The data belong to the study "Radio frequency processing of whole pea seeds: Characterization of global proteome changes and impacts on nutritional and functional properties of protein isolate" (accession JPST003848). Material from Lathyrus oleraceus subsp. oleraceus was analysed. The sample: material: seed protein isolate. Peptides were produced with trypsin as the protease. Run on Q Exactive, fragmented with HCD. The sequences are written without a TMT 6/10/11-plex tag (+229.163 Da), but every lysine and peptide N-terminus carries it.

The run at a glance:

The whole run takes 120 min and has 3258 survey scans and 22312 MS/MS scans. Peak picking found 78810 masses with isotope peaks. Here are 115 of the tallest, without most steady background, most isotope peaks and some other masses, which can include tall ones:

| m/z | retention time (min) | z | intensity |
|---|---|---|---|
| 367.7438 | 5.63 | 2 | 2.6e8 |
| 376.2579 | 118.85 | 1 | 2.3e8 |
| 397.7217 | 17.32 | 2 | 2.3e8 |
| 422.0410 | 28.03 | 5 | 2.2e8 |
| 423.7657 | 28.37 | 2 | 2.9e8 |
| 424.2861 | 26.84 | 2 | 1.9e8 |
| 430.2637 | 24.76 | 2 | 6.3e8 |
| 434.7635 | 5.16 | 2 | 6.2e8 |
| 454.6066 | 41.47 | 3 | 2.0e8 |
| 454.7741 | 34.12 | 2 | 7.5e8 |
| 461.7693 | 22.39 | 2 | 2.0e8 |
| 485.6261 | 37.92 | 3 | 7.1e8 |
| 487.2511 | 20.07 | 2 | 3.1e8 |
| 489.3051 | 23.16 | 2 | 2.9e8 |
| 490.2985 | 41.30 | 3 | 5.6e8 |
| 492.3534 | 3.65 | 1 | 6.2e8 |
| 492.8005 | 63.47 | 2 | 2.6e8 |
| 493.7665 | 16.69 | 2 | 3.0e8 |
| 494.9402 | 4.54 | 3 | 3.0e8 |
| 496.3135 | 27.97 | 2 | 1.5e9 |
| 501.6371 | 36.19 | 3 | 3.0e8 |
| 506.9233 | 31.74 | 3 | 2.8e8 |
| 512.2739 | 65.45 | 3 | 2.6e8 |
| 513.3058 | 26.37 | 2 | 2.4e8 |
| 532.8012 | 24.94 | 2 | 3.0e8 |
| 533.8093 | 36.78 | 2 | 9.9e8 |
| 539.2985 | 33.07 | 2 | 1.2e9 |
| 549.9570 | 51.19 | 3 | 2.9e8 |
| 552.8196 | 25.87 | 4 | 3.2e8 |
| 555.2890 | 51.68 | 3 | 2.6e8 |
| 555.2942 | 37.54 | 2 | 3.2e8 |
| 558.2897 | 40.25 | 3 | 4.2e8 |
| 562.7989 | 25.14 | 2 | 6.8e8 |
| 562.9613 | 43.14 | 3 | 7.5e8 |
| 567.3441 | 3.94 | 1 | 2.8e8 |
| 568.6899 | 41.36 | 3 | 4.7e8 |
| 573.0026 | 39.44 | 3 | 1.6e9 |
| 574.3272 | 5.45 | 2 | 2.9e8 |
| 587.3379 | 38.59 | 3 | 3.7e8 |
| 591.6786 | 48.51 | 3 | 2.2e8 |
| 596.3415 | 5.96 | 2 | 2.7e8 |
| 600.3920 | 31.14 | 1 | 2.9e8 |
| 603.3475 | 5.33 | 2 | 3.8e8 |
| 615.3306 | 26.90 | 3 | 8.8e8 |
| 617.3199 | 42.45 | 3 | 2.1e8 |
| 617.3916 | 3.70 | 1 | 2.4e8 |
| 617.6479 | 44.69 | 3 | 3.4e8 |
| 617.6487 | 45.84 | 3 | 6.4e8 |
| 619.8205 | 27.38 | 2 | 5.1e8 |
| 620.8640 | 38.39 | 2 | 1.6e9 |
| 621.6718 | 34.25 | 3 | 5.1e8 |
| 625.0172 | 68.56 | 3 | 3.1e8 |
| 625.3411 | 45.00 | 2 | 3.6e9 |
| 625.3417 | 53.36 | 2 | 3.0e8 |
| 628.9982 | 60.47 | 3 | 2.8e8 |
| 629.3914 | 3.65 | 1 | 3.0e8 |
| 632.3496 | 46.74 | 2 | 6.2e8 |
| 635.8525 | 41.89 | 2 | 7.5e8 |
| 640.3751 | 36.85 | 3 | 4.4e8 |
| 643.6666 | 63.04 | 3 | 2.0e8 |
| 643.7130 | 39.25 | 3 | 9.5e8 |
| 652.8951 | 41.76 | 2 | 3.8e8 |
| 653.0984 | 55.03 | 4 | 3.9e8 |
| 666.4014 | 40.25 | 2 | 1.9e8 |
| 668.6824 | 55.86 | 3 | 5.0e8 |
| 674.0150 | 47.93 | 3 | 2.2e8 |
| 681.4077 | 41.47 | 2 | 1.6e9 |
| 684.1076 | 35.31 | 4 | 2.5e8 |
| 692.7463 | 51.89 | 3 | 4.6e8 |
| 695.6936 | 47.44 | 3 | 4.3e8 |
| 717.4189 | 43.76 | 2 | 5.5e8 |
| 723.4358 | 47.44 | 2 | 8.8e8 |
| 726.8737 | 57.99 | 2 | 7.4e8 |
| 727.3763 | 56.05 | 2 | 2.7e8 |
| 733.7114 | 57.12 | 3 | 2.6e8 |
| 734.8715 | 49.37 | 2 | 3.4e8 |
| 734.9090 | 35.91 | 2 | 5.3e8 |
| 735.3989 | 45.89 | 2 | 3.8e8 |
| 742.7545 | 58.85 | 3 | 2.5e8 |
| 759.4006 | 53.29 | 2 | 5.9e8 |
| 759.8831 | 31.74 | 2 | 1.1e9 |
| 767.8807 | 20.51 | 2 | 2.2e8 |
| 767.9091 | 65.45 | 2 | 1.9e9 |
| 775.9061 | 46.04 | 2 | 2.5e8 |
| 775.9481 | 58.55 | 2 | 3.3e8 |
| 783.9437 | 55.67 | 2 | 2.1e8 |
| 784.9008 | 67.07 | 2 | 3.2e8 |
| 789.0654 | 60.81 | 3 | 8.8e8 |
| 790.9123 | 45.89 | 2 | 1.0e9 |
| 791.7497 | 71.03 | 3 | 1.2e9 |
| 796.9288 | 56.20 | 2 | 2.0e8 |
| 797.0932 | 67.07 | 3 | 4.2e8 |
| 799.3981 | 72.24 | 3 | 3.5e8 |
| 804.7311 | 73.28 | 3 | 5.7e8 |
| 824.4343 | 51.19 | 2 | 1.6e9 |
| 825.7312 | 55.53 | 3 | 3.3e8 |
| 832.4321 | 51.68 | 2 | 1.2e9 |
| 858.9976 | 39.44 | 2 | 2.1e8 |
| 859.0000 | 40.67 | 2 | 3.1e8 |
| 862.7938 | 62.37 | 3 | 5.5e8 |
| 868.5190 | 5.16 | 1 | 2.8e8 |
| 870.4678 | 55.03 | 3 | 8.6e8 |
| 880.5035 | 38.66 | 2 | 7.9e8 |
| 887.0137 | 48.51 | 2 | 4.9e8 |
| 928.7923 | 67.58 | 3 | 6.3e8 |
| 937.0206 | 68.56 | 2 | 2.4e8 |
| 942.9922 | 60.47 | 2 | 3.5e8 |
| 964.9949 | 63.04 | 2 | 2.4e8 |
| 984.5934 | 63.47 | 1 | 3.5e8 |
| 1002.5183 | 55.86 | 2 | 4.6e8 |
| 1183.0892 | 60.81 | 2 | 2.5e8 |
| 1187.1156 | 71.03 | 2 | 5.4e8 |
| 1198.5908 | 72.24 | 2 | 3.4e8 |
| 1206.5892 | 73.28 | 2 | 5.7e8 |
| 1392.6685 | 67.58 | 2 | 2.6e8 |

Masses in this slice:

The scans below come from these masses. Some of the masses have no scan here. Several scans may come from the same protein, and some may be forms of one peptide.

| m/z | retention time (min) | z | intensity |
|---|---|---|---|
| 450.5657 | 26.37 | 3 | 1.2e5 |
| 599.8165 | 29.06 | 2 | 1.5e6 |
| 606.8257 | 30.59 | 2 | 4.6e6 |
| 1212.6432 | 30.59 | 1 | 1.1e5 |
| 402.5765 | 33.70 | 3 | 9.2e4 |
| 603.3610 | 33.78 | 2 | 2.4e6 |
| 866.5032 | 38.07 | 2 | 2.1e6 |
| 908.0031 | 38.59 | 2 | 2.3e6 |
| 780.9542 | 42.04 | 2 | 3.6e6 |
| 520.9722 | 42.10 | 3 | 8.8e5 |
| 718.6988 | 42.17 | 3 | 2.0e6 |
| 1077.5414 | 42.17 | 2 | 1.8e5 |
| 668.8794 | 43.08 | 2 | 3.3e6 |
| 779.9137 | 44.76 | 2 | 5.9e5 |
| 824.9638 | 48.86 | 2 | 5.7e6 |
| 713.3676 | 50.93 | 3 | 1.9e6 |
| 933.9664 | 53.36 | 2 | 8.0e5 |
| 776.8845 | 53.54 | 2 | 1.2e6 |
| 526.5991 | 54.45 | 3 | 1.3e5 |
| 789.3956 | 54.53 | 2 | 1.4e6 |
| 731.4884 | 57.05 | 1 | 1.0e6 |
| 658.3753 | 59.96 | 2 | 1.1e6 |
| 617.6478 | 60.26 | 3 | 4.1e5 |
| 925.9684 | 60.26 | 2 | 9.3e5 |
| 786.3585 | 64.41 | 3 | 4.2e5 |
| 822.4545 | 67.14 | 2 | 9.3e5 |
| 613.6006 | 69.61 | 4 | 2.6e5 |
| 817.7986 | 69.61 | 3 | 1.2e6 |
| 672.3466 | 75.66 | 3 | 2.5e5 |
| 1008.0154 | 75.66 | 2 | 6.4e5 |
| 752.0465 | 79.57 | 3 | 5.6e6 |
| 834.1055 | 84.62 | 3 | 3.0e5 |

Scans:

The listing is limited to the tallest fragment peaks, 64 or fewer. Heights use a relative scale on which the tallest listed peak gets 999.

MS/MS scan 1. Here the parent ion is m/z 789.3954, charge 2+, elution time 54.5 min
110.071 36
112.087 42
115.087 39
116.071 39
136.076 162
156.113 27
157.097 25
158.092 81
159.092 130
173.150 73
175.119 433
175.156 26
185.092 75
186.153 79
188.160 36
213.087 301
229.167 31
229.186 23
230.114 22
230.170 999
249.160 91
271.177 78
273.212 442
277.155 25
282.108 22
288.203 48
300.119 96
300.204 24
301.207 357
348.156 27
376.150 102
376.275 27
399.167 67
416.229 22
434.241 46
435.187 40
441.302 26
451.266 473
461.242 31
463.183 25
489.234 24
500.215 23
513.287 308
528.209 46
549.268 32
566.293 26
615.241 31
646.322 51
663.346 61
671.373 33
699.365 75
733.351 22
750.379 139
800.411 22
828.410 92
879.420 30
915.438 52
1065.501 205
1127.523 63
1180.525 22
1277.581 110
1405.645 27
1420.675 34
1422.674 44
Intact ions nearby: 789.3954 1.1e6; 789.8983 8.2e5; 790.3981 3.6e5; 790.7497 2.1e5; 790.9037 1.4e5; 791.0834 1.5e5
Peptide call: APDWESPDYLR (0.99)
From: Nitronate monooxygenase domain-containing protein (KIW84_053655, A0A9D4WTB2)
Peak labels:
m/z 112.09: imm. R-NH3
m/z 136.08: imm. Y
m/z 157.10: int. SP-CO
m/z 158.09: y1-NH3
m/z 159.09: imm. W
m/z 175.12: y1
m/z 185.09: int. SP
m/z 213.09: int. PD
m/z 230.17: whole tag
m/z 249.16: int. YL-CO
m/z 271.18: y2-NH3
m/z 273.21: a1
m/z 277.16: int. YL
m/z 282.11: int. SPD-H2O
m/z 288.20: y2
m/z 300.12: int. SPD
m/z 301.21: b1
m/z 376.15: int. PDY
m/z 399.17: int. PDW
m/z 434.24: y3-NH3
m/z 451.27: y3
m/z 463.18: int. SPDY
m/z 489.23: int. PDYL
m/z 500.22: int. WESP
m/z 513.29: b3
m/z 528.21: int. PDWE
m/z 549.27: y4-NH3
m/z 566.29: y4
m/z 615.24: int. PDWES
m/z 646.32: y5-NH3
m/z 663.35: y5
m/z 671.37: a4
m/z 699.37: b4
m/z 733.35: y6-NH3
m/z 750.38: y6
m/z 800.41: a5
m/z 828.41: b5
m/z 879.42: y7
m/z 915.44: b6
m/z 1065.50: y8
m/z 1127.52: b8
m/z 1180.53: y9
m/z 1277.58: y10

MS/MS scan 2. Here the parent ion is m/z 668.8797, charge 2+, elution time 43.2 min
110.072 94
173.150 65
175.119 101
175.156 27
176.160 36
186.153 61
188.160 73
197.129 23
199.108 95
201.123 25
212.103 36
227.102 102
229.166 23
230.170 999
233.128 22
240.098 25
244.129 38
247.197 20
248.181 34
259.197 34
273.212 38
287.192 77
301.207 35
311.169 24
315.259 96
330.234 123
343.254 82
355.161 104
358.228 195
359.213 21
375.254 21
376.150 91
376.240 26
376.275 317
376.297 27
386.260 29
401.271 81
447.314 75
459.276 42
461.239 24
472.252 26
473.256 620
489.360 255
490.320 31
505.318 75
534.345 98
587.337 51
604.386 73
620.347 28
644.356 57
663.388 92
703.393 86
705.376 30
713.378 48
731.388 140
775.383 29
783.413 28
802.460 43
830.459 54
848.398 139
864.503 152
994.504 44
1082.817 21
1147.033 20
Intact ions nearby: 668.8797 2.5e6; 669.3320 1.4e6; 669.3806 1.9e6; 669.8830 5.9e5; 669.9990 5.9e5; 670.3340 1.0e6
Peptide call: GADPYDIK (0.99)
From: Tubulin-specific chaperone A (KIW84_065988, A0A9D4WH15)
Peak labels:
m/z 230.17: whole tag
m/z 259.20: a1
m/z 287.19: b1
m/z 330.23: a2
m/z 358.23: b2
m/z 376.15: int. DPY
m/z 376.28: y1
m/z 473.26: b3
m/z 489.36: y2
m/z 604.39: y3
m/z 848.40: b6
m/z 864.50: y5

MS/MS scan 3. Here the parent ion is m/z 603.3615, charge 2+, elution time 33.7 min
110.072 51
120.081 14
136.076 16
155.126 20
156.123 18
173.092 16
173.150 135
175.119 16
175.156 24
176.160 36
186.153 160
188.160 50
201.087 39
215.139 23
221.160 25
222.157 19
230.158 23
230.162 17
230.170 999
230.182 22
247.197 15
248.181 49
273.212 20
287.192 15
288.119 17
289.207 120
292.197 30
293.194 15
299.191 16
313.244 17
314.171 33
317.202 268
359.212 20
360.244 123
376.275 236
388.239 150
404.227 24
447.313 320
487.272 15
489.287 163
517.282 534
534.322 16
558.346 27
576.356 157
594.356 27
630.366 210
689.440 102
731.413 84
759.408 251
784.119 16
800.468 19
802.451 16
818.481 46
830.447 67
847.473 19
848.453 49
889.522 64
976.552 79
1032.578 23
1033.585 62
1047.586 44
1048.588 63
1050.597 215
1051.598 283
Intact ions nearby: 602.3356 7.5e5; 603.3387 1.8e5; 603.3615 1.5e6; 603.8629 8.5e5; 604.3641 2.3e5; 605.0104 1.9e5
Peptide call: SAELEAK (0.99)
From: Ribonuclease (KIW84_051821, A0A9D4WM19)
Peak labels:
m/z 173.09: int. AE-CO
m/z 201.09: int. AE
m/z 230.17: whole tag
m/z 289.21: a1
m/z 314.17: int. AEL
m/z 317.20: b1
m/z 360.24: a2
m/z 376.28: y1
m/z 388.24: b2
m/z 447.31: y2
m/z 489.29: a3
m/z 517.28: b3
m/z 558.35: y3-H2O
m/z 576.36: y3
m/z 594.36: prec-H2O++
m/z 630.37: b4
m/z 689.44: y4
m/z 731.41: a5
m/z 759.41: b5
m/z 800.47: y5-H2O
m/z 802.45: a6
m/z 818.48: y5
m/z 830.45: b6
m/z 889.52: y6

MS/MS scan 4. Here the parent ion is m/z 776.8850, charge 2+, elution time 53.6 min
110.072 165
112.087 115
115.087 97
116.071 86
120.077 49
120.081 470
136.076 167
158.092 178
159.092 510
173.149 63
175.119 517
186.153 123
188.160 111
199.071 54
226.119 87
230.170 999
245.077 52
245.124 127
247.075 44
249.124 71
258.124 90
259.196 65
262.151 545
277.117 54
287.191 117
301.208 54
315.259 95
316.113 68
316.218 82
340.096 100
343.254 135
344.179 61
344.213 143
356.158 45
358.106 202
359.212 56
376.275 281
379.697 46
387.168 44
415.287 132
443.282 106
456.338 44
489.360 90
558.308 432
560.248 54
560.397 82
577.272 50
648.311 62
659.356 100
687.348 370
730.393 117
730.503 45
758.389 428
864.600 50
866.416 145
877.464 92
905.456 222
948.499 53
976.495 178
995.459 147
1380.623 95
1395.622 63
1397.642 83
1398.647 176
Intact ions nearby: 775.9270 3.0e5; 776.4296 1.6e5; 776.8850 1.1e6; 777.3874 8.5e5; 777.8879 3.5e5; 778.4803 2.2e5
Peptide call: GGVDEAFAWESR (0.99)
From: Ribonuclease (KIW84_051821, A0A9D4WM19)
Peak labels:
m/z 112.09: imm. R-NH3
m/z 120.08: imm. F
m/z 158.09: y1-NH3
m/z 159.09: imm. W
m/z 175.12: y1
m/z 230.17: whole tag
m/z 245.08: int. DE
m/z 245.12: y2-NH3
m/z 258.12: int. AW
m/z 259.20: a1
m/z 262.15: y2
m/z 287.19: b1
m/z 316.11: int. DEA
m/z 316.22: a2
m/z 344.21: b2
m/z 387.17: int. AWE
m/z 415.29: a3
m/z 443.28: b3
m/z 558.31: b4
m/z 560.25: y4-NH3
m/z 577.27: y4
m/z 648.31: y5
m/z 659.36: a5
m/z 687.35: b5
m/z 730.39: a6
m/z 758.39: b6
m/z 866.42: y7
m/z 877.46: a7
m/z 905.46: b7
m/z 948.50: a8
m/z 976.50: b8
m/z 995.46: y8

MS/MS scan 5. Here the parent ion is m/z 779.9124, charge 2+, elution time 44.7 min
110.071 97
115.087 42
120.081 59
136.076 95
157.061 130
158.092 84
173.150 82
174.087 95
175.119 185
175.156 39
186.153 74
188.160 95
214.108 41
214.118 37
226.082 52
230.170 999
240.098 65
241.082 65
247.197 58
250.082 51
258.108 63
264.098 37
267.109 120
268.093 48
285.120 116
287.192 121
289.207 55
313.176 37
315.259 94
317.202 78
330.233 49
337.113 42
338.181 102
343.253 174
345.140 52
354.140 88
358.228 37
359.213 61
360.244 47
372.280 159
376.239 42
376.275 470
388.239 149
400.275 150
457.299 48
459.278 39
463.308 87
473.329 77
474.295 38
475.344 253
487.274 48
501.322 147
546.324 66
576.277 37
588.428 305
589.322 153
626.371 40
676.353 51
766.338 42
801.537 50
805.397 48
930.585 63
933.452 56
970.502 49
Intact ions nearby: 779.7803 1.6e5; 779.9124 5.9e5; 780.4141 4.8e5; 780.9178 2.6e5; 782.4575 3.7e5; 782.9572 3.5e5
Peptide call: LMDSEQYSK (0.99)
From: Glycine cleavage system H protein (KIW84_073349, A0A9D4ZVG3)
Peak labels:
m/z 136.08: imm. Y
m/z 230.17: whole tag
m/z 315.26: a1
m/z 343.25: b1
m/z 345.14: int. SEQ
m/z 376.28: y1
m/z 463.31: y2
m/z 474.30: b2
m/z 589.32: b3
m/z 626.37: y3
m/z 676.35: b4
m/z 805.40: b5
m/z 933.45: b6
m/z 970.50: y6

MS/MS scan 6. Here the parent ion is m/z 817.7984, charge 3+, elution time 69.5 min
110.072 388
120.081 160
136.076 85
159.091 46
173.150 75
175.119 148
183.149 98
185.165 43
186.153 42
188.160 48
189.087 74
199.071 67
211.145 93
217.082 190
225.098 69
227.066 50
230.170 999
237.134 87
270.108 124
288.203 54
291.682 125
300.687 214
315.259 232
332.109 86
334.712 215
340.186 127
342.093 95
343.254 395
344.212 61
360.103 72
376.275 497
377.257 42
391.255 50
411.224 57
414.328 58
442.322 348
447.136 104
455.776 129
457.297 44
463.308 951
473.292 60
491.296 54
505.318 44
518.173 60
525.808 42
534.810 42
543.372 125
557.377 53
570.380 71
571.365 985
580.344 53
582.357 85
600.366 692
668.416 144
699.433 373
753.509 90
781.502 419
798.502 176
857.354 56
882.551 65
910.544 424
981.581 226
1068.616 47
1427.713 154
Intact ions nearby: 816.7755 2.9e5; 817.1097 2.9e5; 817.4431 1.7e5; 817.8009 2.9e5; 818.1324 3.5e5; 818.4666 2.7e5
Peptide call: IVEPLEASEDDLLVVHSK (0.99)
From: histone deacetylase (KIW84_060565, A0A9D4W001)
Peak labels:
m/z 110.07: imm. H
m/z 183.15: int. PL-CO
m/z 189.09: int. SE-CO
m/z 199.07: int. SE-H2O
m/z 211.15: int. PL
m/z 217.08: int. SE
m/z 225.10: int. HS
m/z 230.17: whole tag
m/z 237.13: int. VH
m/z 291.68: y3-H2O++
m/z 300.69: y3++
m/z 315.26: a1
m/z 332.11: int. SED
m/z 340.19: int. EPL
m/z 342.09: int. EDD-H2O
m/z 343.25: b1
m/z 360.10: int. EDD
m/z 376.28: y1
m/z 411.22: int. PLEA
m/z 414.33: a2
m/z 442.32: b2
m/z 447.14: int. SEDD
m/z 463.31: y2
m/z 543.37: a3
m/z 571.37: b3
m/z 582.36: y3-H2O
m/z 600.37: y3
m/z 668.42: b4
m/z 699.43: y4
m/z 753.51: a5
m/z 781.50: b5
m/z 798.50: y5
m/z 882.55: a6
m/z 910.54: b6
m/z 981.58: b7
m/z 1068.62: b8
m/z 1427.71: b11

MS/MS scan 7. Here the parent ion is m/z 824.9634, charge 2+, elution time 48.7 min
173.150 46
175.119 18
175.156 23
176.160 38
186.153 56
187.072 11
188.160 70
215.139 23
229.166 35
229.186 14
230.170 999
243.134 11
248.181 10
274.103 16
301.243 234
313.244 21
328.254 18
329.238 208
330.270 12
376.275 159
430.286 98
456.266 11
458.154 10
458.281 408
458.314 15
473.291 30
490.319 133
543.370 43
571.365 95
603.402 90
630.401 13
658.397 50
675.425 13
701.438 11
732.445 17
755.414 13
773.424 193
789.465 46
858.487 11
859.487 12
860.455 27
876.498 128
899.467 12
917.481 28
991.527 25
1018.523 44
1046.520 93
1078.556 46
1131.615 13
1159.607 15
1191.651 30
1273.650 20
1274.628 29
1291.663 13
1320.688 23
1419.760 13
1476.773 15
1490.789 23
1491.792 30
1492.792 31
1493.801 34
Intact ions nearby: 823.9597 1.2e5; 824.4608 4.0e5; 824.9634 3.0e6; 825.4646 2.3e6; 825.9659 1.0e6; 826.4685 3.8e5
Peptide call: VELSDSGELNK (0.99)
From: Glycine cleavage system H protein (KIW84_073349, A0A9D4ZVG3)
Peak labels:
m/z 187.07: int. GE
m/z 215.14: int. EL-CO
m/z 230.17: whole tag
m/z 243.13: int. EL
m/z 274.10: int. SGE
m/z 301.24: a1
m/z 329.24: b1
m/z 376.28: y1
m/z 430.29: a2
m/z 458.28: b2
m/z 473.29: y2-NH3
m/z 490.32: y2
m/z 543.37: a3
m/z 571.37: b3
m/z 603.40: y3
m/z 630.40: a4
m/z 658.40: b4
m/z 732.45: y4
m/z 755.41: b5-H2O
m/z 773.42: b5
m/z 789.47: y5
m/z 858.49: y6-H2O
m/z 859.49: y6-H2O isotope
m/z 860.46: b6
m/z 876.50: y6
m/z 899.47: b7-H2O
m/z 917.48: b7
m/z 991.53: y7
m/z 1018.52: a8
m/z 1046.52: b8
m/z 1078.56: y8
m/z 1131.62: a9
m/z 1159.61: b9
m/z 1191.65: y9
m/z 1273.65: b10
m/z 1320.69: y10

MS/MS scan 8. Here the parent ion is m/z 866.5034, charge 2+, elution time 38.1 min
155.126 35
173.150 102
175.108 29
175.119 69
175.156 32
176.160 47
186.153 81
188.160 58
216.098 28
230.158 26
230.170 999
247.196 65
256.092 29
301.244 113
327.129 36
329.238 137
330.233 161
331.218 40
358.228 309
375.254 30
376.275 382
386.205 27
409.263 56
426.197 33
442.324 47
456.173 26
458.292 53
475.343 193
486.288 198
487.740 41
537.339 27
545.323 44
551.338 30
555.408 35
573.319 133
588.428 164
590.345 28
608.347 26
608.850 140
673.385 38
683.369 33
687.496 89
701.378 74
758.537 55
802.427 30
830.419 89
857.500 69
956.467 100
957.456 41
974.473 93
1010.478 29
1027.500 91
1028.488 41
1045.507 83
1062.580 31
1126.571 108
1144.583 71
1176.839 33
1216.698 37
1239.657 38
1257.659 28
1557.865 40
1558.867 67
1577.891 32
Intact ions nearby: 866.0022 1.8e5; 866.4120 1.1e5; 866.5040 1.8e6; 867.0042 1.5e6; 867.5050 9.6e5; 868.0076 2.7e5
Peptide call: QELSNEN(deam)VLVK (0.50); QELSN(deam)ENVLVK (0.40)
These differ only in where the modification sits.
From: Vicilin, 14 kDa component (P02856)
Peak labels (first sequence):
m/z 230.17: whole tag
m/z 330.23: a1
m/z 358.23: b1
m/z 376.28: y1
m/z 475.34: y2
m/z 588.43: y3
m/z 687.50: y4
m/z 857.50: prec-H2O++
m/z 1045.51: b7
m/z 1257.66: b9

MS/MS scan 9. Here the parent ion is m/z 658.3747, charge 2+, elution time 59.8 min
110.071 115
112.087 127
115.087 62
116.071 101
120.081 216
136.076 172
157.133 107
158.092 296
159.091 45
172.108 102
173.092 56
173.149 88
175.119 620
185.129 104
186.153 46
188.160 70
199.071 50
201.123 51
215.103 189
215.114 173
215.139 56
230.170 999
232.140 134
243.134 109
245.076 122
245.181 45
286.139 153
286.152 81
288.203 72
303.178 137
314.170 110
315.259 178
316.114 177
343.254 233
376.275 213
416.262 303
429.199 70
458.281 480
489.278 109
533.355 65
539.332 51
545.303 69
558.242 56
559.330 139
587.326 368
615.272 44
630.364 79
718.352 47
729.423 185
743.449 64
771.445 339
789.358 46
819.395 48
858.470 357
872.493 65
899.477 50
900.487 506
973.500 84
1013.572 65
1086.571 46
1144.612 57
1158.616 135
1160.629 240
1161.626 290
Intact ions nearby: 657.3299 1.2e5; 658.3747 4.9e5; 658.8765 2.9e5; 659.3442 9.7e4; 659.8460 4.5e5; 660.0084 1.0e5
Peptide call: LDEALEIAGR (0.99)
From: histone deacetylase (KIW84_060565, A0A9D4W001)
Peak labels:
m/z 112.09: imm. R-NH3
m/z 157.13: int. AL-CO
m/z 158.09: y1-NH3
m/z 175.12: y1
m/z 185.13: int. AL
m/z 215.11: y2-NH3
m/z 215.14: int. LE-CO
m/z 230.17: whole tag
m/z 232.14: y2
m/z 243.13: int. LE
m/z 245.08: int. DE
m/z 286.15: y3-NH3
m/z 303.18: y3
m/z 314.17: int. EAL
m/z 315.26: a1
m/z 316.11: int. DEA
m/z 343.25: b1
m/z 416.26: y4
m/z 429.20: int. DEAL
m/z 458.28: b2
m/z 545.30: y5
m/z 559.33: a3
m/z 587.33: b3
m/z 729.42: y7
m/z 743.45: a5
m/z 771.45: b5
m/z 858.47: y8
m/z 872.49: a6
m/z 900.49: b6
m/z 973.50: y9
m/z 1013.57: b7

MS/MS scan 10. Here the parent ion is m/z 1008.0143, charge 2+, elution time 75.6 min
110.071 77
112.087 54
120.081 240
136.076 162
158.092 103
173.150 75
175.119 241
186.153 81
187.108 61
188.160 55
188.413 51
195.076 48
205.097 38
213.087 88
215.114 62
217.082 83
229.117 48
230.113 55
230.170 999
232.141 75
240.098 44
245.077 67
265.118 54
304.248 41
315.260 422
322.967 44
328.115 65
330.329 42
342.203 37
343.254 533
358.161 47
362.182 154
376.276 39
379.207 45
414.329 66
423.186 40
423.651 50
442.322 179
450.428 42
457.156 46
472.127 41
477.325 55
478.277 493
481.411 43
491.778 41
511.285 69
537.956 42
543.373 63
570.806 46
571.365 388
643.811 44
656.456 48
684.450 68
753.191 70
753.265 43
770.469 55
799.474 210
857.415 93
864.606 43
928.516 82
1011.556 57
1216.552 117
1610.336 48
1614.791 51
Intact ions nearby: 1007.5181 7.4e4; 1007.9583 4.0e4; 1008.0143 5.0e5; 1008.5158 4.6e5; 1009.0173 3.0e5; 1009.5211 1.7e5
Peptide call: LVELDETEYTDVFGR (0.99)
From: Nitronate monooxygenase domain-containing protein (KIW84_053655, A0A9D4WTB2)
Peak labels:
m/z 112.09: imm. R-NH3
m/z 120.08: imm. F
m/z 136.08: imm. Y
m/z 158.09: y1-NH3
m/z 175.12: y1
m/z 205.10: int. FG
m/z 215.11: y2-NH3
m/z 217.08: int. TD
m/z 229.12: int. VE
m/z 230.17: whole tag
m/z 232.14: y2
m/z 245.08: int. DE
m/z 265.12: int. YT
m/z 315.26: a1
m/z 342.20: int. VEL
m/z 343.25: b1
m/z 358.16: int. ELD
m/z 362.18: y3-NH3
m/z 379.21: y3
m/z 414.33: a2
m/z 442.32: b2
m/z 478.28: y4
m/z 543.37: a3
m/z 571.37: b3
m/z 656.46: a4
m/z 684.45: b4
m/z 799.47: b5
m/z 857.42: y7
m/z 928.52: b6
m/z 1011.56: b7-H2O
m/z 1216.55: y10

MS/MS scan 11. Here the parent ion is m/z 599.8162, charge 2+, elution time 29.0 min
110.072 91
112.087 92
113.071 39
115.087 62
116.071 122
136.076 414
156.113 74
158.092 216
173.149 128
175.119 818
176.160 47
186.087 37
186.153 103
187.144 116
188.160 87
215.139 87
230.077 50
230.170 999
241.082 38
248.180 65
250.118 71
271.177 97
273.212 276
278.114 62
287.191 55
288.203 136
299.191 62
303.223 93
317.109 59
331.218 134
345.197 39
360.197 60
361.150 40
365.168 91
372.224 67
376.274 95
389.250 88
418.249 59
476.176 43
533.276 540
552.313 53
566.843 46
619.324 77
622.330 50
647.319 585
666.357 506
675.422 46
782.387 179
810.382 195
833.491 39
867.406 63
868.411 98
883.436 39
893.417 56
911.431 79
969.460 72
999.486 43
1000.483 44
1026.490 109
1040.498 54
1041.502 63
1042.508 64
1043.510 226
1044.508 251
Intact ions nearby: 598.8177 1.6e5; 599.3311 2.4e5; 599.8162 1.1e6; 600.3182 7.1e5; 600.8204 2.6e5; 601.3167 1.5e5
Peptide call: TSDNYTLR (0.99)
From: a variant or close relative of Small ribosomal subunit protein eS1 (KIW84_046421, A0A9D5AY71)
Peak labels:
m/z 112.09: imm. R-NH3
m/z 136.08: imm. Y
m/z 158.09: y1-NH3
m/z 175.12: y1
m/z 187.14: int. TL-CO
m/z 215.14: int. TL
m/z 230.08: int. DN
m/z 230.17: whole tag
m/z 250.12: int. NY-CO
m/z 271.18: y2-NH3
m/z 278.11: int. NY
m/z 288.20: y2
m/z 303.22: a1
m/z 317.11: int. SDN
m/z 331.22: b1
m/z 372.22: y3-NH3
m/z 389.25: y3
m/z 418.25: b2
m/z 533.28: b3
m/z 552.31: y4
m/z 619.32: a4
m/z 647.32: b4
m/z 666.36: y5
m/z 782.39: a5
m/z 810.38: b5
m/z 868.41: y7
m/z 883.44: a6
m/z 893.42: b6-H2O
m/z 911.43: b6

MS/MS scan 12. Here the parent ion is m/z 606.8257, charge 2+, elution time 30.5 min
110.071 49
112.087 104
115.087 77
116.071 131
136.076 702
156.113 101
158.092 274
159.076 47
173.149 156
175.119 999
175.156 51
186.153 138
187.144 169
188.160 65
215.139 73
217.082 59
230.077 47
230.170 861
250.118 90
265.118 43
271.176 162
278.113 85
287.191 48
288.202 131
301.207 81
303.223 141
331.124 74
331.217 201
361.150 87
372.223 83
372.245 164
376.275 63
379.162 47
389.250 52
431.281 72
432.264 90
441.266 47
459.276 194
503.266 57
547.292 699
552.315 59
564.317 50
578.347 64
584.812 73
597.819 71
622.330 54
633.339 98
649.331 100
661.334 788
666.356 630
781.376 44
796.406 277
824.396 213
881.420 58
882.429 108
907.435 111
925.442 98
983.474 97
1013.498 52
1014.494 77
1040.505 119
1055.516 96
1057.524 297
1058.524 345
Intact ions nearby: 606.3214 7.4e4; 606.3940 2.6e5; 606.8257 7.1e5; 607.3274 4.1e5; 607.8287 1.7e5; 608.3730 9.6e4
Peptide call: TTDNYTLR (0.99)
From: Small ribosomal subunit protein eS1 (KIW84_046421, A0A9D5AY71)
Peak labels:
m/z 112.09: imm. R-NH3
m/z 136.08: imm. Y
m/z 158.09: y1-NH3
m/z 175.12: y1
m/z 187.14: int. TL-CO
m/z 215.14: int. TL
m/z 217.08: int. TD
m/z 230.08: int. DN
m/z 230.17: whole tag
m/z 250.12: int. NY-CO
m/z 265.12: int. YT
m/z 271.18: y2-NH3
m/z 278.11: int. NY
m/z 288.20: y2
m/z 303.22: a1
m/z 331.12: int. TDN
m/z 331.22: b1
m/z 361.15: int. NYT-H2O
m/z 372.22: y3-NH3
m/z 379.16: int. NYT
m/z 389.25: y3
m/z 432.26: b2
m/z 547.29: b3
m/z 552.32: y4
m/z 597.82: prec-H2O++
m/z 633.34: a4
m/z 649.33: y5-NH3
m/z 661.33: b4
m/z 666.36: y5
m/z 781.38: y6
m/z 796.41: a5
m/z 824.40: b5
m/z 882.43: y7
m/z 907.44: b6-H2O
m/z 925.44: b6

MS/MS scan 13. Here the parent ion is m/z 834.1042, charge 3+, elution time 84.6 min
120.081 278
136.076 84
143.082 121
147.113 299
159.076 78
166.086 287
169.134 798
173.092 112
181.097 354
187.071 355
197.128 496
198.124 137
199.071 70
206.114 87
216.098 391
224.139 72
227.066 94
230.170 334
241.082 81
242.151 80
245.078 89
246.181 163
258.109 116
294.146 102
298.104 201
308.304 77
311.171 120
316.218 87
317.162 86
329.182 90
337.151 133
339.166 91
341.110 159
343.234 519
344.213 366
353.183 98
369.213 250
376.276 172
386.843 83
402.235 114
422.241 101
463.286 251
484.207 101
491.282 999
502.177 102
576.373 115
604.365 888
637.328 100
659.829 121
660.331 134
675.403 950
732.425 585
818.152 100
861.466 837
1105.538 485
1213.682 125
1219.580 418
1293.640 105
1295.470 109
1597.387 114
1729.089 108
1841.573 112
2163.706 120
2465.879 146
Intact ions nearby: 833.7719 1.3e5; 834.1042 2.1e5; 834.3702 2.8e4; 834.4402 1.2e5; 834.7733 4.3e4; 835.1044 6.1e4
Peptide call: unknown

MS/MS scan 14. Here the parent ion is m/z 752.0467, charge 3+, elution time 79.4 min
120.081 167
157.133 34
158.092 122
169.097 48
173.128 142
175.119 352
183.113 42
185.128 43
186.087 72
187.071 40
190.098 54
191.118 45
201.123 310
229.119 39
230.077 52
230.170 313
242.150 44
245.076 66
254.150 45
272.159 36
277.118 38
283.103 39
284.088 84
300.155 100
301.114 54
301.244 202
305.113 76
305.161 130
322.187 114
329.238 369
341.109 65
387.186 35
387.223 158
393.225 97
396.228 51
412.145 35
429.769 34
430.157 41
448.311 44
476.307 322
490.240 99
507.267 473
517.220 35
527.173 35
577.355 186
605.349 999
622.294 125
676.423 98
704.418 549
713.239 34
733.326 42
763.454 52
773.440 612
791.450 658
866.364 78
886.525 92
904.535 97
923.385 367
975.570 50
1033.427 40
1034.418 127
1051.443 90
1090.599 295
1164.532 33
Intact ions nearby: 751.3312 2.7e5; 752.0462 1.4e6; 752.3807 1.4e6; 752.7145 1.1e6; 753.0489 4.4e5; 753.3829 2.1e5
Peptide call: VFEVSLADLQGDEDNAFR (0.99)
From: Small ribosomal subunit protein eS1 (KIW84_046421, A0A9D5AY71)
Peak labels:
m/z 120.08: imm. F
m/z 157.13: int. LA-CO
m/z 158.09: y1-NH3
m/z 173.13: int. SL-CO
m/z 175.12: y1
m/z 183.11: int. SL-H2O
m/z 185.13: int. LA
m/z 186.09: int. QG
m/z 187.07: int. AD
m/z 201.12: int. SL
m/z 229.12: int. EV
m/z 230.08: int. DN
m/z 230.17: whole tag
m/z 242.15: int. LQ
m/z 245.08: int. DE
m/z 254.15: int. SLA-H2O
m/z 272.16: int. SLA
m/z 277.12: int. FE
m/z 300.16: int. LAD
m/z 301.11: int. QGD
m/z 301.24: a1
m/z 305.16: y2-NH3
m/z 322.19: y2
m/z 329.24: b1
m/z 387.19: int. SLAD
m/z 393.23: y3
m/z 430.16: int. QGDE
m/z 448.31: a2
m/z 476.31: b2
m/z 490.24: y4-NH3
m/z 507.27: y4
m/z 517.22: y9-H2O++
m/z 577.36: a3
m/z 605.35: b3
m/z 622.29: y5
m/z 676.42: a4
m/z 704.42: b4
m/z 733.33: y6-H2O
m/z 763.45: a5
m/z 773.44: b5-H2O
m/z 791.45: b5
m/z 866.36: y7
m/z 886.53: b6-H2O
m/z 904.54: b6
m/z 923.39: y8
m/z 975.57: b7
m/z 1033.43: y9-H2O
m/z 1034.42: y9-NH3
m/z 1051.44: y9
m/z 1090.60: b8
m/z 1164.53: y10

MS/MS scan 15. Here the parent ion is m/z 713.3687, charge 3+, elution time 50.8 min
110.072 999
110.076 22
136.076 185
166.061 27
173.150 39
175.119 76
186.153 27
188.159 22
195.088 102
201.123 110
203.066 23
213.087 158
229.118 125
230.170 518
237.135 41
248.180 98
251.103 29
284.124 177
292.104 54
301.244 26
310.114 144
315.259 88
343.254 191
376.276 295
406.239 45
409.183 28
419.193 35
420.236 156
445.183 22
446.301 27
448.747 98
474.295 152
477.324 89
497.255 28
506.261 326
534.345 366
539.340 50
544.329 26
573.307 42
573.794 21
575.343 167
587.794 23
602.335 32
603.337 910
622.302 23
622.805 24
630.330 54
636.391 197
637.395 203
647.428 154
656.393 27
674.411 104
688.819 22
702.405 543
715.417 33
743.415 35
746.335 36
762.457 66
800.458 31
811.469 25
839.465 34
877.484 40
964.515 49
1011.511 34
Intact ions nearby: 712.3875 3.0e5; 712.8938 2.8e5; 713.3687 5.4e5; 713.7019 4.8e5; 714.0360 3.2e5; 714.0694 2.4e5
Peptide call: LMEVHGDYSDDIGTK (0.99)
From: a variant or close relative of Small ribosomal subunit protein eS1 (KIW84_046421, A0A9D5AY71)
Peak labels:
m/z 110.07: imm. H
m/z 136.08: imm. Y
m/z 195.09: int. HG
m/z 201.12: int. EV-CO
m/z 203.07: int. SD
m/z 229.12: int. EV
m/z 230.17: whole tag
m/z 237.14: int. VH
m/z 251.10: int. YS
m/z 310.11: int. HGD
m/z 315.26: a1
m/z 343.25: b1
m/z 376.28: y1
m/z 409.18: int. VHGD
m/z 420.24: b5++
m/z 446.30: a2
m/z 448.75: b6++
m/z 474.30: b2
m/z 477.32: y2
m/z 497.26: b7-H2O++
m/z 506.26: b7++
m/z 534.35: y3
m/z 575.34: a3
m/z 587.79: b8++
m/z 603.34: b3
m/z 622.30: b9-H2O++
m/z 622.81: b9-H2O++ isotope
m/z 647.43: y4
m/z 674.41: a4
m/z 688.82: b10++
m/z 702.41: b4
m/z 746.34: b11++
m/z 762.46: y5
m/z 811.47: a5
m/z 839.47: b5
m/z 877.48: y6
m/z 964.52: y7
m/z 1011.51: b7

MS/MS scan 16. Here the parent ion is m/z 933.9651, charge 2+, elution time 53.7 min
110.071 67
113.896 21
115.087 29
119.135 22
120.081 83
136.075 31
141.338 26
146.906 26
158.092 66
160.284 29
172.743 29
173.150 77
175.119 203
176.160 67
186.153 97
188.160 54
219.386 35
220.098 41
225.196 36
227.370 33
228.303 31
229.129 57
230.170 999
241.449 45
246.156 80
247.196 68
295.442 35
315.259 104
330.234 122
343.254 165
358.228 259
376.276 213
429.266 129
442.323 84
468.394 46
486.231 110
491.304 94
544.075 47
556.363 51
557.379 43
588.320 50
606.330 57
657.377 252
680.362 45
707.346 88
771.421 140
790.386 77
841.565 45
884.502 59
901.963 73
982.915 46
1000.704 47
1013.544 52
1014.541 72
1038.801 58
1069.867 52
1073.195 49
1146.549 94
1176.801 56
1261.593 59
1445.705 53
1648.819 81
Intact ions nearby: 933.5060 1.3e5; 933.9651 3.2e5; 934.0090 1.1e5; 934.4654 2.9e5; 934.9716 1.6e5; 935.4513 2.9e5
Peptide call: QALDNLEM(ox)FQGEAR (0.99)
From: Ribonuclease (KIW84_051821, A0A9D4WM19)
Peak labels:
m/z 120.08: imm. F
m/z 158.09: y1-NH3
m/z 175.12: y1
m/z 229.13: y2-NH3
m/z 230.17: whole tag
m/z 246.16: y2
m/z 330.23: a1
m/z 358.23: b1
m/z 429.27: b2
m/z 657.38: b4
m/z 707.35: y6
m/z 771.42: b5
m/z 790.39: y7-CH4SO
m/z 884.50: b6
m/z 901.96: prec-CH4SO++
m/z 1013.54: b7
m/z 1146.55: y10-CH4SO
m/z 1445.71: y13-CH4SO

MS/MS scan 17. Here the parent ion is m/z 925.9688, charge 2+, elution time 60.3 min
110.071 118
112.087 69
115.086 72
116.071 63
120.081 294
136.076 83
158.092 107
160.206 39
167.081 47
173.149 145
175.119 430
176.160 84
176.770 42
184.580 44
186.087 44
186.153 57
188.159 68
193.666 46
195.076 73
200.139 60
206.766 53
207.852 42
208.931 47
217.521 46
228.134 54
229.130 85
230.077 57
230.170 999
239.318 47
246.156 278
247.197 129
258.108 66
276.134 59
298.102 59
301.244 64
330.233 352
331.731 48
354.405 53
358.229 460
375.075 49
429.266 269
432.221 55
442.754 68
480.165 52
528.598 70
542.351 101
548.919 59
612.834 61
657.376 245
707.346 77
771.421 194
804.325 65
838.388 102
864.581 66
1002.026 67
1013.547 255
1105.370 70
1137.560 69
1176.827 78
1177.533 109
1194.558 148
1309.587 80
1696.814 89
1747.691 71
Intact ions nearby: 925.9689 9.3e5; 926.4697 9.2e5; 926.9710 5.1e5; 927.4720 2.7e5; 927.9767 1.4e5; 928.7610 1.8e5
Compared with scan 16, the neutral mass is about 15.99 Da lighter. Shared peaks include scan 16's b1, b2, b4, b5, b7, y1, y2 and y6.
Peptide call: QALDNLEMFQGEAR (0.99)
From: Ribonuclease (KIW84_051821, A0A9D4WM19)
Peak labels:
m/z 112.09: imm. R-NH3
m/z 120.08: imm. F
m/z 158.09: y1-NH3
m/z 175.12: y1
m/z 186.09: int. QG
m/z 200.14: int. NL-CO
m/z 228.13: int. NL
m/z 229.13: y2-NH3
m/z 230.08: int. DN
m/z 230.17: whole tag
m/z 246.16: y2
m/z 258.11: int. GEA
m/z 276.13: int. FQ
m/z 330.23: a1
m/z 358.23: b1
m/z 429.27: b2
m/z 432.22: y4
m/z 542.35: b3
m/z 657.38: b4
m/z 707.35: y6
m/z 771.42: b5
m/z 838.39: y7
m/z 1013.55: b7
m/z 1177.53: y10-NH3
m/z 1194.56: y10
m/z 1309.59: y11

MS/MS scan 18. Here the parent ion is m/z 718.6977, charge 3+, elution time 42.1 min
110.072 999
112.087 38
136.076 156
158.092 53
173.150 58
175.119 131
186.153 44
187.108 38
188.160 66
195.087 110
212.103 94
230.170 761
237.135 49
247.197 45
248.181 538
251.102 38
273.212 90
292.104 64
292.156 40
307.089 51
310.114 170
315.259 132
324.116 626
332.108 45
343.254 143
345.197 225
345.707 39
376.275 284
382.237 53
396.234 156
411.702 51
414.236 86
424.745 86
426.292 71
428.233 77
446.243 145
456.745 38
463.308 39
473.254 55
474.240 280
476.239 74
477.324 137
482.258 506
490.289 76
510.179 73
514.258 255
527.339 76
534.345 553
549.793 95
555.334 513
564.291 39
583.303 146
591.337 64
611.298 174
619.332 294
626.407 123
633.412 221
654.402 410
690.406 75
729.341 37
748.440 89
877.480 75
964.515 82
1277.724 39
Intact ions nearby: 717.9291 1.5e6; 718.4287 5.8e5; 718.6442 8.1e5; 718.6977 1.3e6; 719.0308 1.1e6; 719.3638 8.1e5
Peptide call: LM(ox)EVHGDYSEDVGTK (0.99)
From: Small ribosomal subunit protein eS1 (KIW84_046421, A0A9D5AY71)
Peak labels:
m/z 110.07: imm. H
m/z 136.08: imm. Y
m/z 230.17: whole tag
m/z 310.11: int. HGD
m/z 315.26: a1
m/z 332.11: int. SED
m/z 343.25: b1
m/z 376.28: y1
m/z 426.29: b2-CH4SO
m/z 428.23: b5++
m/z 456.75: b6++
m/z 477.32: y2
m/z 490.29: b2
m/z 514.26: b7++
m/z 534.35: y3
m/z 555.33: b3-CH4SO
m/z 564.29: y8++
m/z 591.34: a3
m/z 619.33: b3
m/z 633.41: y4
m/z 654.40: b4-CH4SO
m/z 748.44: y5
m/z 877.48: y6
m/z 964.52: y7

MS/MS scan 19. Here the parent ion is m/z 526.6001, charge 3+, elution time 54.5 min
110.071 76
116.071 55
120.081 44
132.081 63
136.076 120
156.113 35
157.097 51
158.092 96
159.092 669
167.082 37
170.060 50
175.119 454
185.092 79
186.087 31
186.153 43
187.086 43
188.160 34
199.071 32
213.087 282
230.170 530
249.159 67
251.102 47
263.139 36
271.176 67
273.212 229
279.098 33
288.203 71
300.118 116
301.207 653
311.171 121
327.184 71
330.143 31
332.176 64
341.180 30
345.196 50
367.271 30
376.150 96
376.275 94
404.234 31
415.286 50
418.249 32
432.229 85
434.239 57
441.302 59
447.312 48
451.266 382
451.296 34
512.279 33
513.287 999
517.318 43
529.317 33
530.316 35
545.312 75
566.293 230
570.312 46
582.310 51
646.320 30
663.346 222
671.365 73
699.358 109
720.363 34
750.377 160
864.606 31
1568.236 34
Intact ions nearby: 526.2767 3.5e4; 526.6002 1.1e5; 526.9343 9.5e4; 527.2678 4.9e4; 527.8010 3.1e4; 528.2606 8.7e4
The same neutral mass as scan 1, at another charge and at about the same time. Shared peaks include that scan's b1, b3, y1, y2, y3, y4, y5 and y6.
Peptide call: APDWESPDYLR (0.99)
From: Nitronate monooxygenase domain-containing protein (KIW84_053655, A0A9D4WTB2)
Peak labels:
m/z 136.08: imm. Y
m/z 157.10: int. SP-CO
m/z 158.09: y1-NH3
m/z 159.09: imm. W
m/z 167.08: int. SP-H2O
m/z 175.12: y1
m/z 185.09: int. SP
m/z 213.09: int. PD
m/z 230.17: whole tag
m/z 251.10: int. DY-CO
m/z 271.18: y2-NH3
m/z 273.21: a1
m/z 279.10: int. DY
m/z 288.20: y2
m/z 300.12: int. SPD
m/z 301.21: b1
m/z 332.18: y5++
m/z 376.15: int. PDY
m/z 434.24: y3-NH3
m/z 451.27: y3
m/z 513.29: b3
m/z 566.29: y4
m/z 646.32: y5-NH3
m/z 663.35: y5
m/z 750.38: y6

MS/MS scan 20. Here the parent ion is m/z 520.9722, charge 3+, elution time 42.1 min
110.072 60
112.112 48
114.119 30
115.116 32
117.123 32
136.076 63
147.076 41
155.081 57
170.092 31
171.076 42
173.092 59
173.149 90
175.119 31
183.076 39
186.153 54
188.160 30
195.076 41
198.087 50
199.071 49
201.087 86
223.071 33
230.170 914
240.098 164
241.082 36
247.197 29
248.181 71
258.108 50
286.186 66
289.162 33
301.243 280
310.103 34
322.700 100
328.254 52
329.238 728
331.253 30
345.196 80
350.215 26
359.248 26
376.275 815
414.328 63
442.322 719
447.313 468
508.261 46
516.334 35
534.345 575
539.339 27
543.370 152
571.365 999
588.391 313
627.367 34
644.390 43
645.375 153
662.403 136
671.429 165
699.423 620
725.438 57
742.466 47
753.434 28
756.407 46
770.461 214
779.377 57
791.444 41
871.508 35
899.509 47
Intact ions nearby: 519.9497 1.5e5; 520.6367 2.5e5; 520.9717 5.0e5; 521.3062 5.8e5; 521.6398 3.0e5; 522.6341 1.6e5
Peptide call: VLEQAEQSAK (0.99)
From: Ribonuclease (KIW84_051821, A0A9D4WM19)
Peak labels:
m/z 173.09: int. AE-CO
m/z 183.08: int. AE-H2O
m/z 201.09: int. AE
m/z 230.17: whole tag
m/z 240.10: int. EQ-H2O
m/z 258.11: int. EQ
m/z 301.24: a1
m/z 322.70: y4-H2O++
m/z 329.24: b1
m/z 359.25: y1-NH3
m/z 376.28: y1
m/z 414.33: a2
m/z 442.32: b2
m/z 447.31: y2
m/z 516.33: y3-H2O
m/z 534.35: y3
m/z 543.37: a3
m/z 571.37: b3
m/z 644.39: y4-H2O
m/z 645.38: y4-NH3
m/z 662.40: y4
m/z 671.43: a4
m/z 699.42: b4
m/z 742.47: a5
m/z 753.43: b5-NH3
m/z 770.46: b5
m/z 791.44: y5
m/z 871.51: a6
m/z 899.51: b6

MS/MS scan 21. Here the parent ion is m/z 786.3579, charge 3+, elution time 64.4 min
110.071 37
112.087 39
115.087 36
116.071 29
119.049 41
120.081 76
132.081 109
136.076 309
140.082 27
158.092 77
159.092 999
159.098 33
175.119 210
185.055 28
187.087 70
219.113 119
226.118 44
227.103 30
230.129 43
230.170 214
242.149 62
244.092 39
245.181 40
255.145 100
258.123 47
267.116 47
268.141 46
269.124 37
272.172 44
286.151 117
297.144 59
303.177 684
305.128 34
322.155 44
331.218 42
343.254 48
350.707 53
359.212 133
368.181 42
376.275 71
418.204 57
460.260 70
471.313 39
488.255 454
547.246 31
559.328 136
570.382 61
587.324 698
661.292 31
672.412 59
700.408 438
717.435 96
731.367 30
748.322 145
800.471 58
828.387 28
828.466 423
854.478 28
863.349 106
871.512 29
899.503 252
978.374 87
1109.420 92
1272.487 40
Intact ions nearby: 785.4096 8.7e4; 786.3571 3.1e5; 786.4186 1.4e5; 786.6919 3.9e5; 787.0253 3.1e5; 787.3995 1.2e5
Peptide call: EEVLQAWYMDDSNEDQR (0.99)
From: Acireductone dioxygenase (KIW84_065540, A0A9D4WFT0)
Peak labels:
m/z 112.09: imm. R-NH3
m/z 136.08: imm. Y
m/z 158.09: y1-NH3
m/z 159.09: imm. W
m/z 175.12: y1
m/z 230.13: int. AW-CO
m/z 230.17: whole tag
m/z 242.15: int. LQ
m/z 244.09: int. NE
m/z 258.12: int. AW
m/z 286.15: y2-NH3
m/z 303.18: y2
m/z 331.22: a1
m/z 359.21: b1
m/z 418.20: y3
m/z 460.26: a2
m/z 488.26: b2
m/z 547.25: y4
m/z 559.33: a3
m/z 587.32: b3
m/z 661.29: y5
m/z 672.41: a4
m/z 700.41: b4
m/z 748.32: y6
m/z 800.47: a5
m/z 828.47: b5
m/z 863.35: y7
m/z 871.51: a6
m/z 899.50: b6
m/z 978.37: y8
m/z 1109.42: y9
m/z 1272.49: y10

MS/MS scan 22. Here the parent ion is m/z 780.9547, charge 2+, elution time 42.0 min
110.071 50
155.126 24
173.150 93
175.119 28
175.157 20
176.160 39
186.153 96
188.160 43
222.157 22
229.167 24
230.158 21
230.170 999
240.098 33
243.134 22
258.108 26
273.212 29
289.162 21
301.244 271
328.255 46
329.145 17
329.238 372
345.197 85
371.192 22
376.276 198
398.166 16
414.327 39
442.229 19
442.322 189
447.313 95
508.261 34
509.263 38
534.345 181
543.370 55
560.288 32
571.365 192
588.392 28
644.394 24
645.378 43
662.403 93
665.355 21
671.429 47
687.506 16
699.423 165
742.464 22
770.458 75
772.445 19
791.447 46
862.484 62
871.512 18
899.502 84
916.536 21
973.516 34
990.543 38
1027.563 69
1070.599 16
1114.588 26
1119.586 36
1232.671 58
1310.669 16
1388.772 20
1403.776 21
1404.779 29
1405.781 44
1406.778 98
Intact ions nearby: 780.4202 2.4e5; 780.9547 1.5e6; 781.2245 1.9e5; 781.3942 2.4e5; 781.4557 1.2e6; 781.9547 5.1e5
Same neutral mass as scan 20, at another charge and at about the same time. Recurring here: scan 20's b4, b5, b6, y1, y2, y3, y4 and y5.
Peptide call: VLEQAEQSAK (0.99)
From: Ribonuclease (KIW84_051821, A0A9D4WM19)
Peak labels:
m/z 230.17: whole tag
m/z 240.10: int. EQ-H2O
m/z 243.13: int. LE
m/z 258.11: int. EQ
m/z 301.24: a1
m/z 329.15: int. EQA
m/z 329.24: b1
m/z 371.19: int. LEQ
m/z 376.28: y1
m/z 414.33: a2
m/z 442.23: int. LEQA
m/z 442.32: b2
m/z 447.31: y2
m/z 534.35: y3
m/z 543.37: a3
m/z 571.37: b3
m/z 644.39: y4-H2O
m/z 645.38: y4-NH3
m/z 662.40: y4
m/z 671.43: a4
m/z 699.42: b4
m/z 742.46: a5
m/z 770.46: b5
m/z 772.45: prec-NH3++
m/z 791.45: y5
m/z 862.48: y6
m/z 871.51: a6
m/z 899.50: b6
m/z 973.52: y7-NH3
m/z 990.54: y7
m/z 1027.56: b7
m/z 1114.59: b8
m/z 1119.59: y8
m/z 1232.67: y9

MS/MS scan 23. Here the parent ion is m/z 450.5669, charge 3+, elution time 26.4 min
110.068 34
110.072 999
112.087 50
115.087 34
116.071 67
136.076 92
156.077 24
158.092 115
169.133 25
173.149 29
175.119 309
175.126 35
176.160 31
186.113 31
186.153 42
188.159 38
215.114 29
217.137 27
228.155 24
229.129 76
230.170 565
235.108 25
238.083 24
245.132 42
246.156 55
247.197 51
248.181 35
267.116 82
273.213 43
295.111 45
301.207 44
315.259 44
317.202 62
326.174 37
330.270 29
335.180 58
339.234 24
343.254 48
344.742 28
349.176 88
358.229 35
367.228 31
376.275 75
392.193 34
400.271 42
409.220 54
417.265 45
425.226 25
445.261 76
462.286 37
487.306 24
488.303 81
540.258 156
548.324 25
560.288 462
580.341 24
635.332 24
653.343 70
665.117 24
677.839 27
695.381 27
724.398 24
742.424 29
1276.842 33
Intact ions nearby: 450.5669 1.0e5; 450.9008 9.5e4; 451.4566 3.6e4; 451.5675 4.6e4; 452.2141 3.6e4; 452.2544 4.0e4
Peptide call: AGSDHIMYAR (0.99)
From: Uncharacterized protein (KIW84_057044, A0A9D4X273)
Peak labels:
m/z 110.07: imm. H
m/z 112.09: imm. R-NH3
m/z 136.08: imm. Y
m/z 158.09: y1-NH3
m/z 175.12: y1
m/z 217.14: int. IM-CO
m/z 229.13: y2-NH3
m/z 230.17: whole tag
m/z 235.11: int. YA
m/z 245.13: int. IM
m/z 246.16: y2
m/z 267.12: int. MY-CO
m/z 273.21: a1
m/z 295.11: int. MY
m/z 301.21: b1
m/z 349.18: b5++
m/z 358.23: b2
m/z 392.19: y3-NH3
m/z 409.22: y3
m/z 417.27: a3
m/z 445.26: b3
m/z 540.26: y4
m/z 560.29: b4
m/z 653.34: y5

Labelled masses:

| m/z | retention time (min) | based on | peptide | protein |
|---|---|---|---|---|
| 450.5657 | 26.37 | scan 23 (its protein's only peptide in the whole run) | AGSDHIMYAR | Uncharacterized protein (A0A9D4X273) (rests on one peptide) |
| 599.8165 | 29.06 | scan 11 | TSDNYTLR | a variant or close relative of Small ribosomal subunit protein eS1 (A0A9D5AY71) |
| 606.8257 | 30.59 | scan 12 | TTDNYTLR | Small ribosomal subunit protein eS1 (A0A9D5AY71) |
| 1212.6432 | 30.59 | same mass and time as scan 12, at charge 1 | TTDNYTLR | Small ribosomal subunit protein eS1 (A0A9D5AY71) |
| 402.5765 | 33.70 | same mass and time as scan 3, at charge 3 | SAELEAK | Ribonuclease (A0A9D4WM19) |
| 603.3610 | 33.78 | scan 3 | SAELEAK | Ribonuclease (A0A9D4WM19) |
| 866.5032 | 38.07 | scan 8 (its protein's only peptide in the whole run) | QELSNEN(deam)VLVK (site uncertain) | Vicilin, 14 kDa component (P02856) (rests on one peptide) |
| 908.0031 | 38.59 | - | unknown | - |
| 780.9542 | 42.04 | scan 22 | VLEQAEQSAK | Ribonuclease (A0A9D4WM19) |
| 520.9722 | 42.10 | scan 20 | VLEQAEQSAK | Ribonuclease (A0A9D4WM19) |
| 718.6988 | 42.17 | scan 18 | LM(ox)EVHGDYSEDVGTK | Small ribosomal subunit protein eS1 (A0A9D5AY71) |
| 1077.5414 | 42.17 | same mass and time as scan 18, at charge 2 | LM(ox)EVHGDYSEDVGTK | Small ribosomal subunit protein eS1 (A0A9D5AY71) |
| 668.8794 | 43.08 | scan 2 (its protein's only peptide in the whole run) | GADPYDIK | Tubulin-specific chaperone A (A0A9D4WH15) (rests on one peptide) |
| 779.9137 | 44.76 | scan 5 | LMDSEQYSK | Glycine cleavage system H protein (A0A9D4ZVG3) |
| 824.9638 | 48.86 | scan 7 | VELSDSGELNK | Glycine cleavage system H protein (A0A9D4ZVG3) |
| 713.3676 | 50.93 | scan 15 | LMEVHGDYSDDIGTK | a variant or close relative of Small ribosomal subunit protein eS1 (A0A9D5AY71) |
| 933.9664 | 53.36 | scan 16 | QALDNLEM(ox)FQGEAR | Ribonuclease (A0A9D4WM19) |
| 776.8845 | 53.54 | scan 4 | GGVDEAFAWESR | Ribonuclease (A0A9D4WM19) |
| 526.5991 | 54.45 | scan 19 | APDWESPDYLR | Nitronate monooxygenase domain-containing protein (A0A9D4WTB2) |
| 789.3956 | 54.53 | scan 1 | APDWESPDYLR | Nitronate monooxygenase domain-containing protein (A0A9D4WTB2) |
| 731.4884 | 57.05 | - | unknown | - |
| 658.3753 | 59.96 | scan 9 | LDEALEIAGR | histone deacetylase (A0A9D4W001) |
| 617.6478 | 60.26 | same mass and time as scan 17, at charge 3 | QALDNLEMFQGEAR | Ribonuclease (A0A9D4WM19) |
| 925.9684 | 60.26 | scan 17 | QALDNLEMFQGEAR | Ribonuclease (A0A9D4WM19) |
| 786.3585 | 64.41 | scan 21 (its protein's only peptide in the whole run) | EEVLQAWYMDDSNEDQR | Acireductone dioxygenase (A0A9D4WFT0) (rests on one peptide) |
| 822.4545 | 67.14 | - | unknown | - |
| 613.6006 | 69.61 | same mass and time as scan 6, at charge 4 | IVEPLEASEDDLLVVHSK | histone deacetylase (A0A9D4W001) |
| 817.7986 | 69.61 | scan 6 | IVEPLEASEDDLLVVHSK | histone deacetylase (A0A9D4W001) |
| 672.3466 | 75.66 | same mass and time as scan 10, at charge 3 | LVELDETEYTDVFGR | Nitronate monooxygenase domain-containing protein (A0A9D4WTB2) |
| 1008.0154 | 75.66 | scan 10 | LVELDETEYTDVFGR | Nitronate monooxygenase domain-containing protein (A0A9D4WTB2) |
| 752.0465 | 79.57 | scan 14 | VFEVSLADLQGDEDNAFR | Small ribosomal subunit protein eS1 (A0A9D5AY71) |
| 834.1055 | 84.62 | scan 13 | unknown | - |

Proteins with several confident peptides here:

- Scans 1, 10 and 19: 2 peptides of Nitronate monooxygenase domain-containing protein (KIW84_053655, A0A9D4WTB2). These scans cover residues 42-52 and 240-254 of its 356 residues.
- Scans 3, 4, 16, 17, 20 and 22: 4 peptides of Ribonuclease (KIW84_051821, A0A9D4WM19). These scans cover residues 58-69, 351-357, 696-705 and 946-959 of its 989 residues.
- Scans 5 and 7: 2 peptides of Glycine cleavage system H protein (KIW84_073349, A0A9D4ZVG3). These scans cover residues 127-146 of its 155 residues.
- Scans 6 and 9: 2 peptides of histone deacetylase (KIW84_060565, A0A9D4W001). These scans cover residues 77-94 and 254-263 of its 347 residues.
- Scans 11, 12, 14, 15 and 18: 5 peptides of Small ribosomal subunit protein eS1 (KIW84_046421, A0A9D5AY71) or of its close relatives.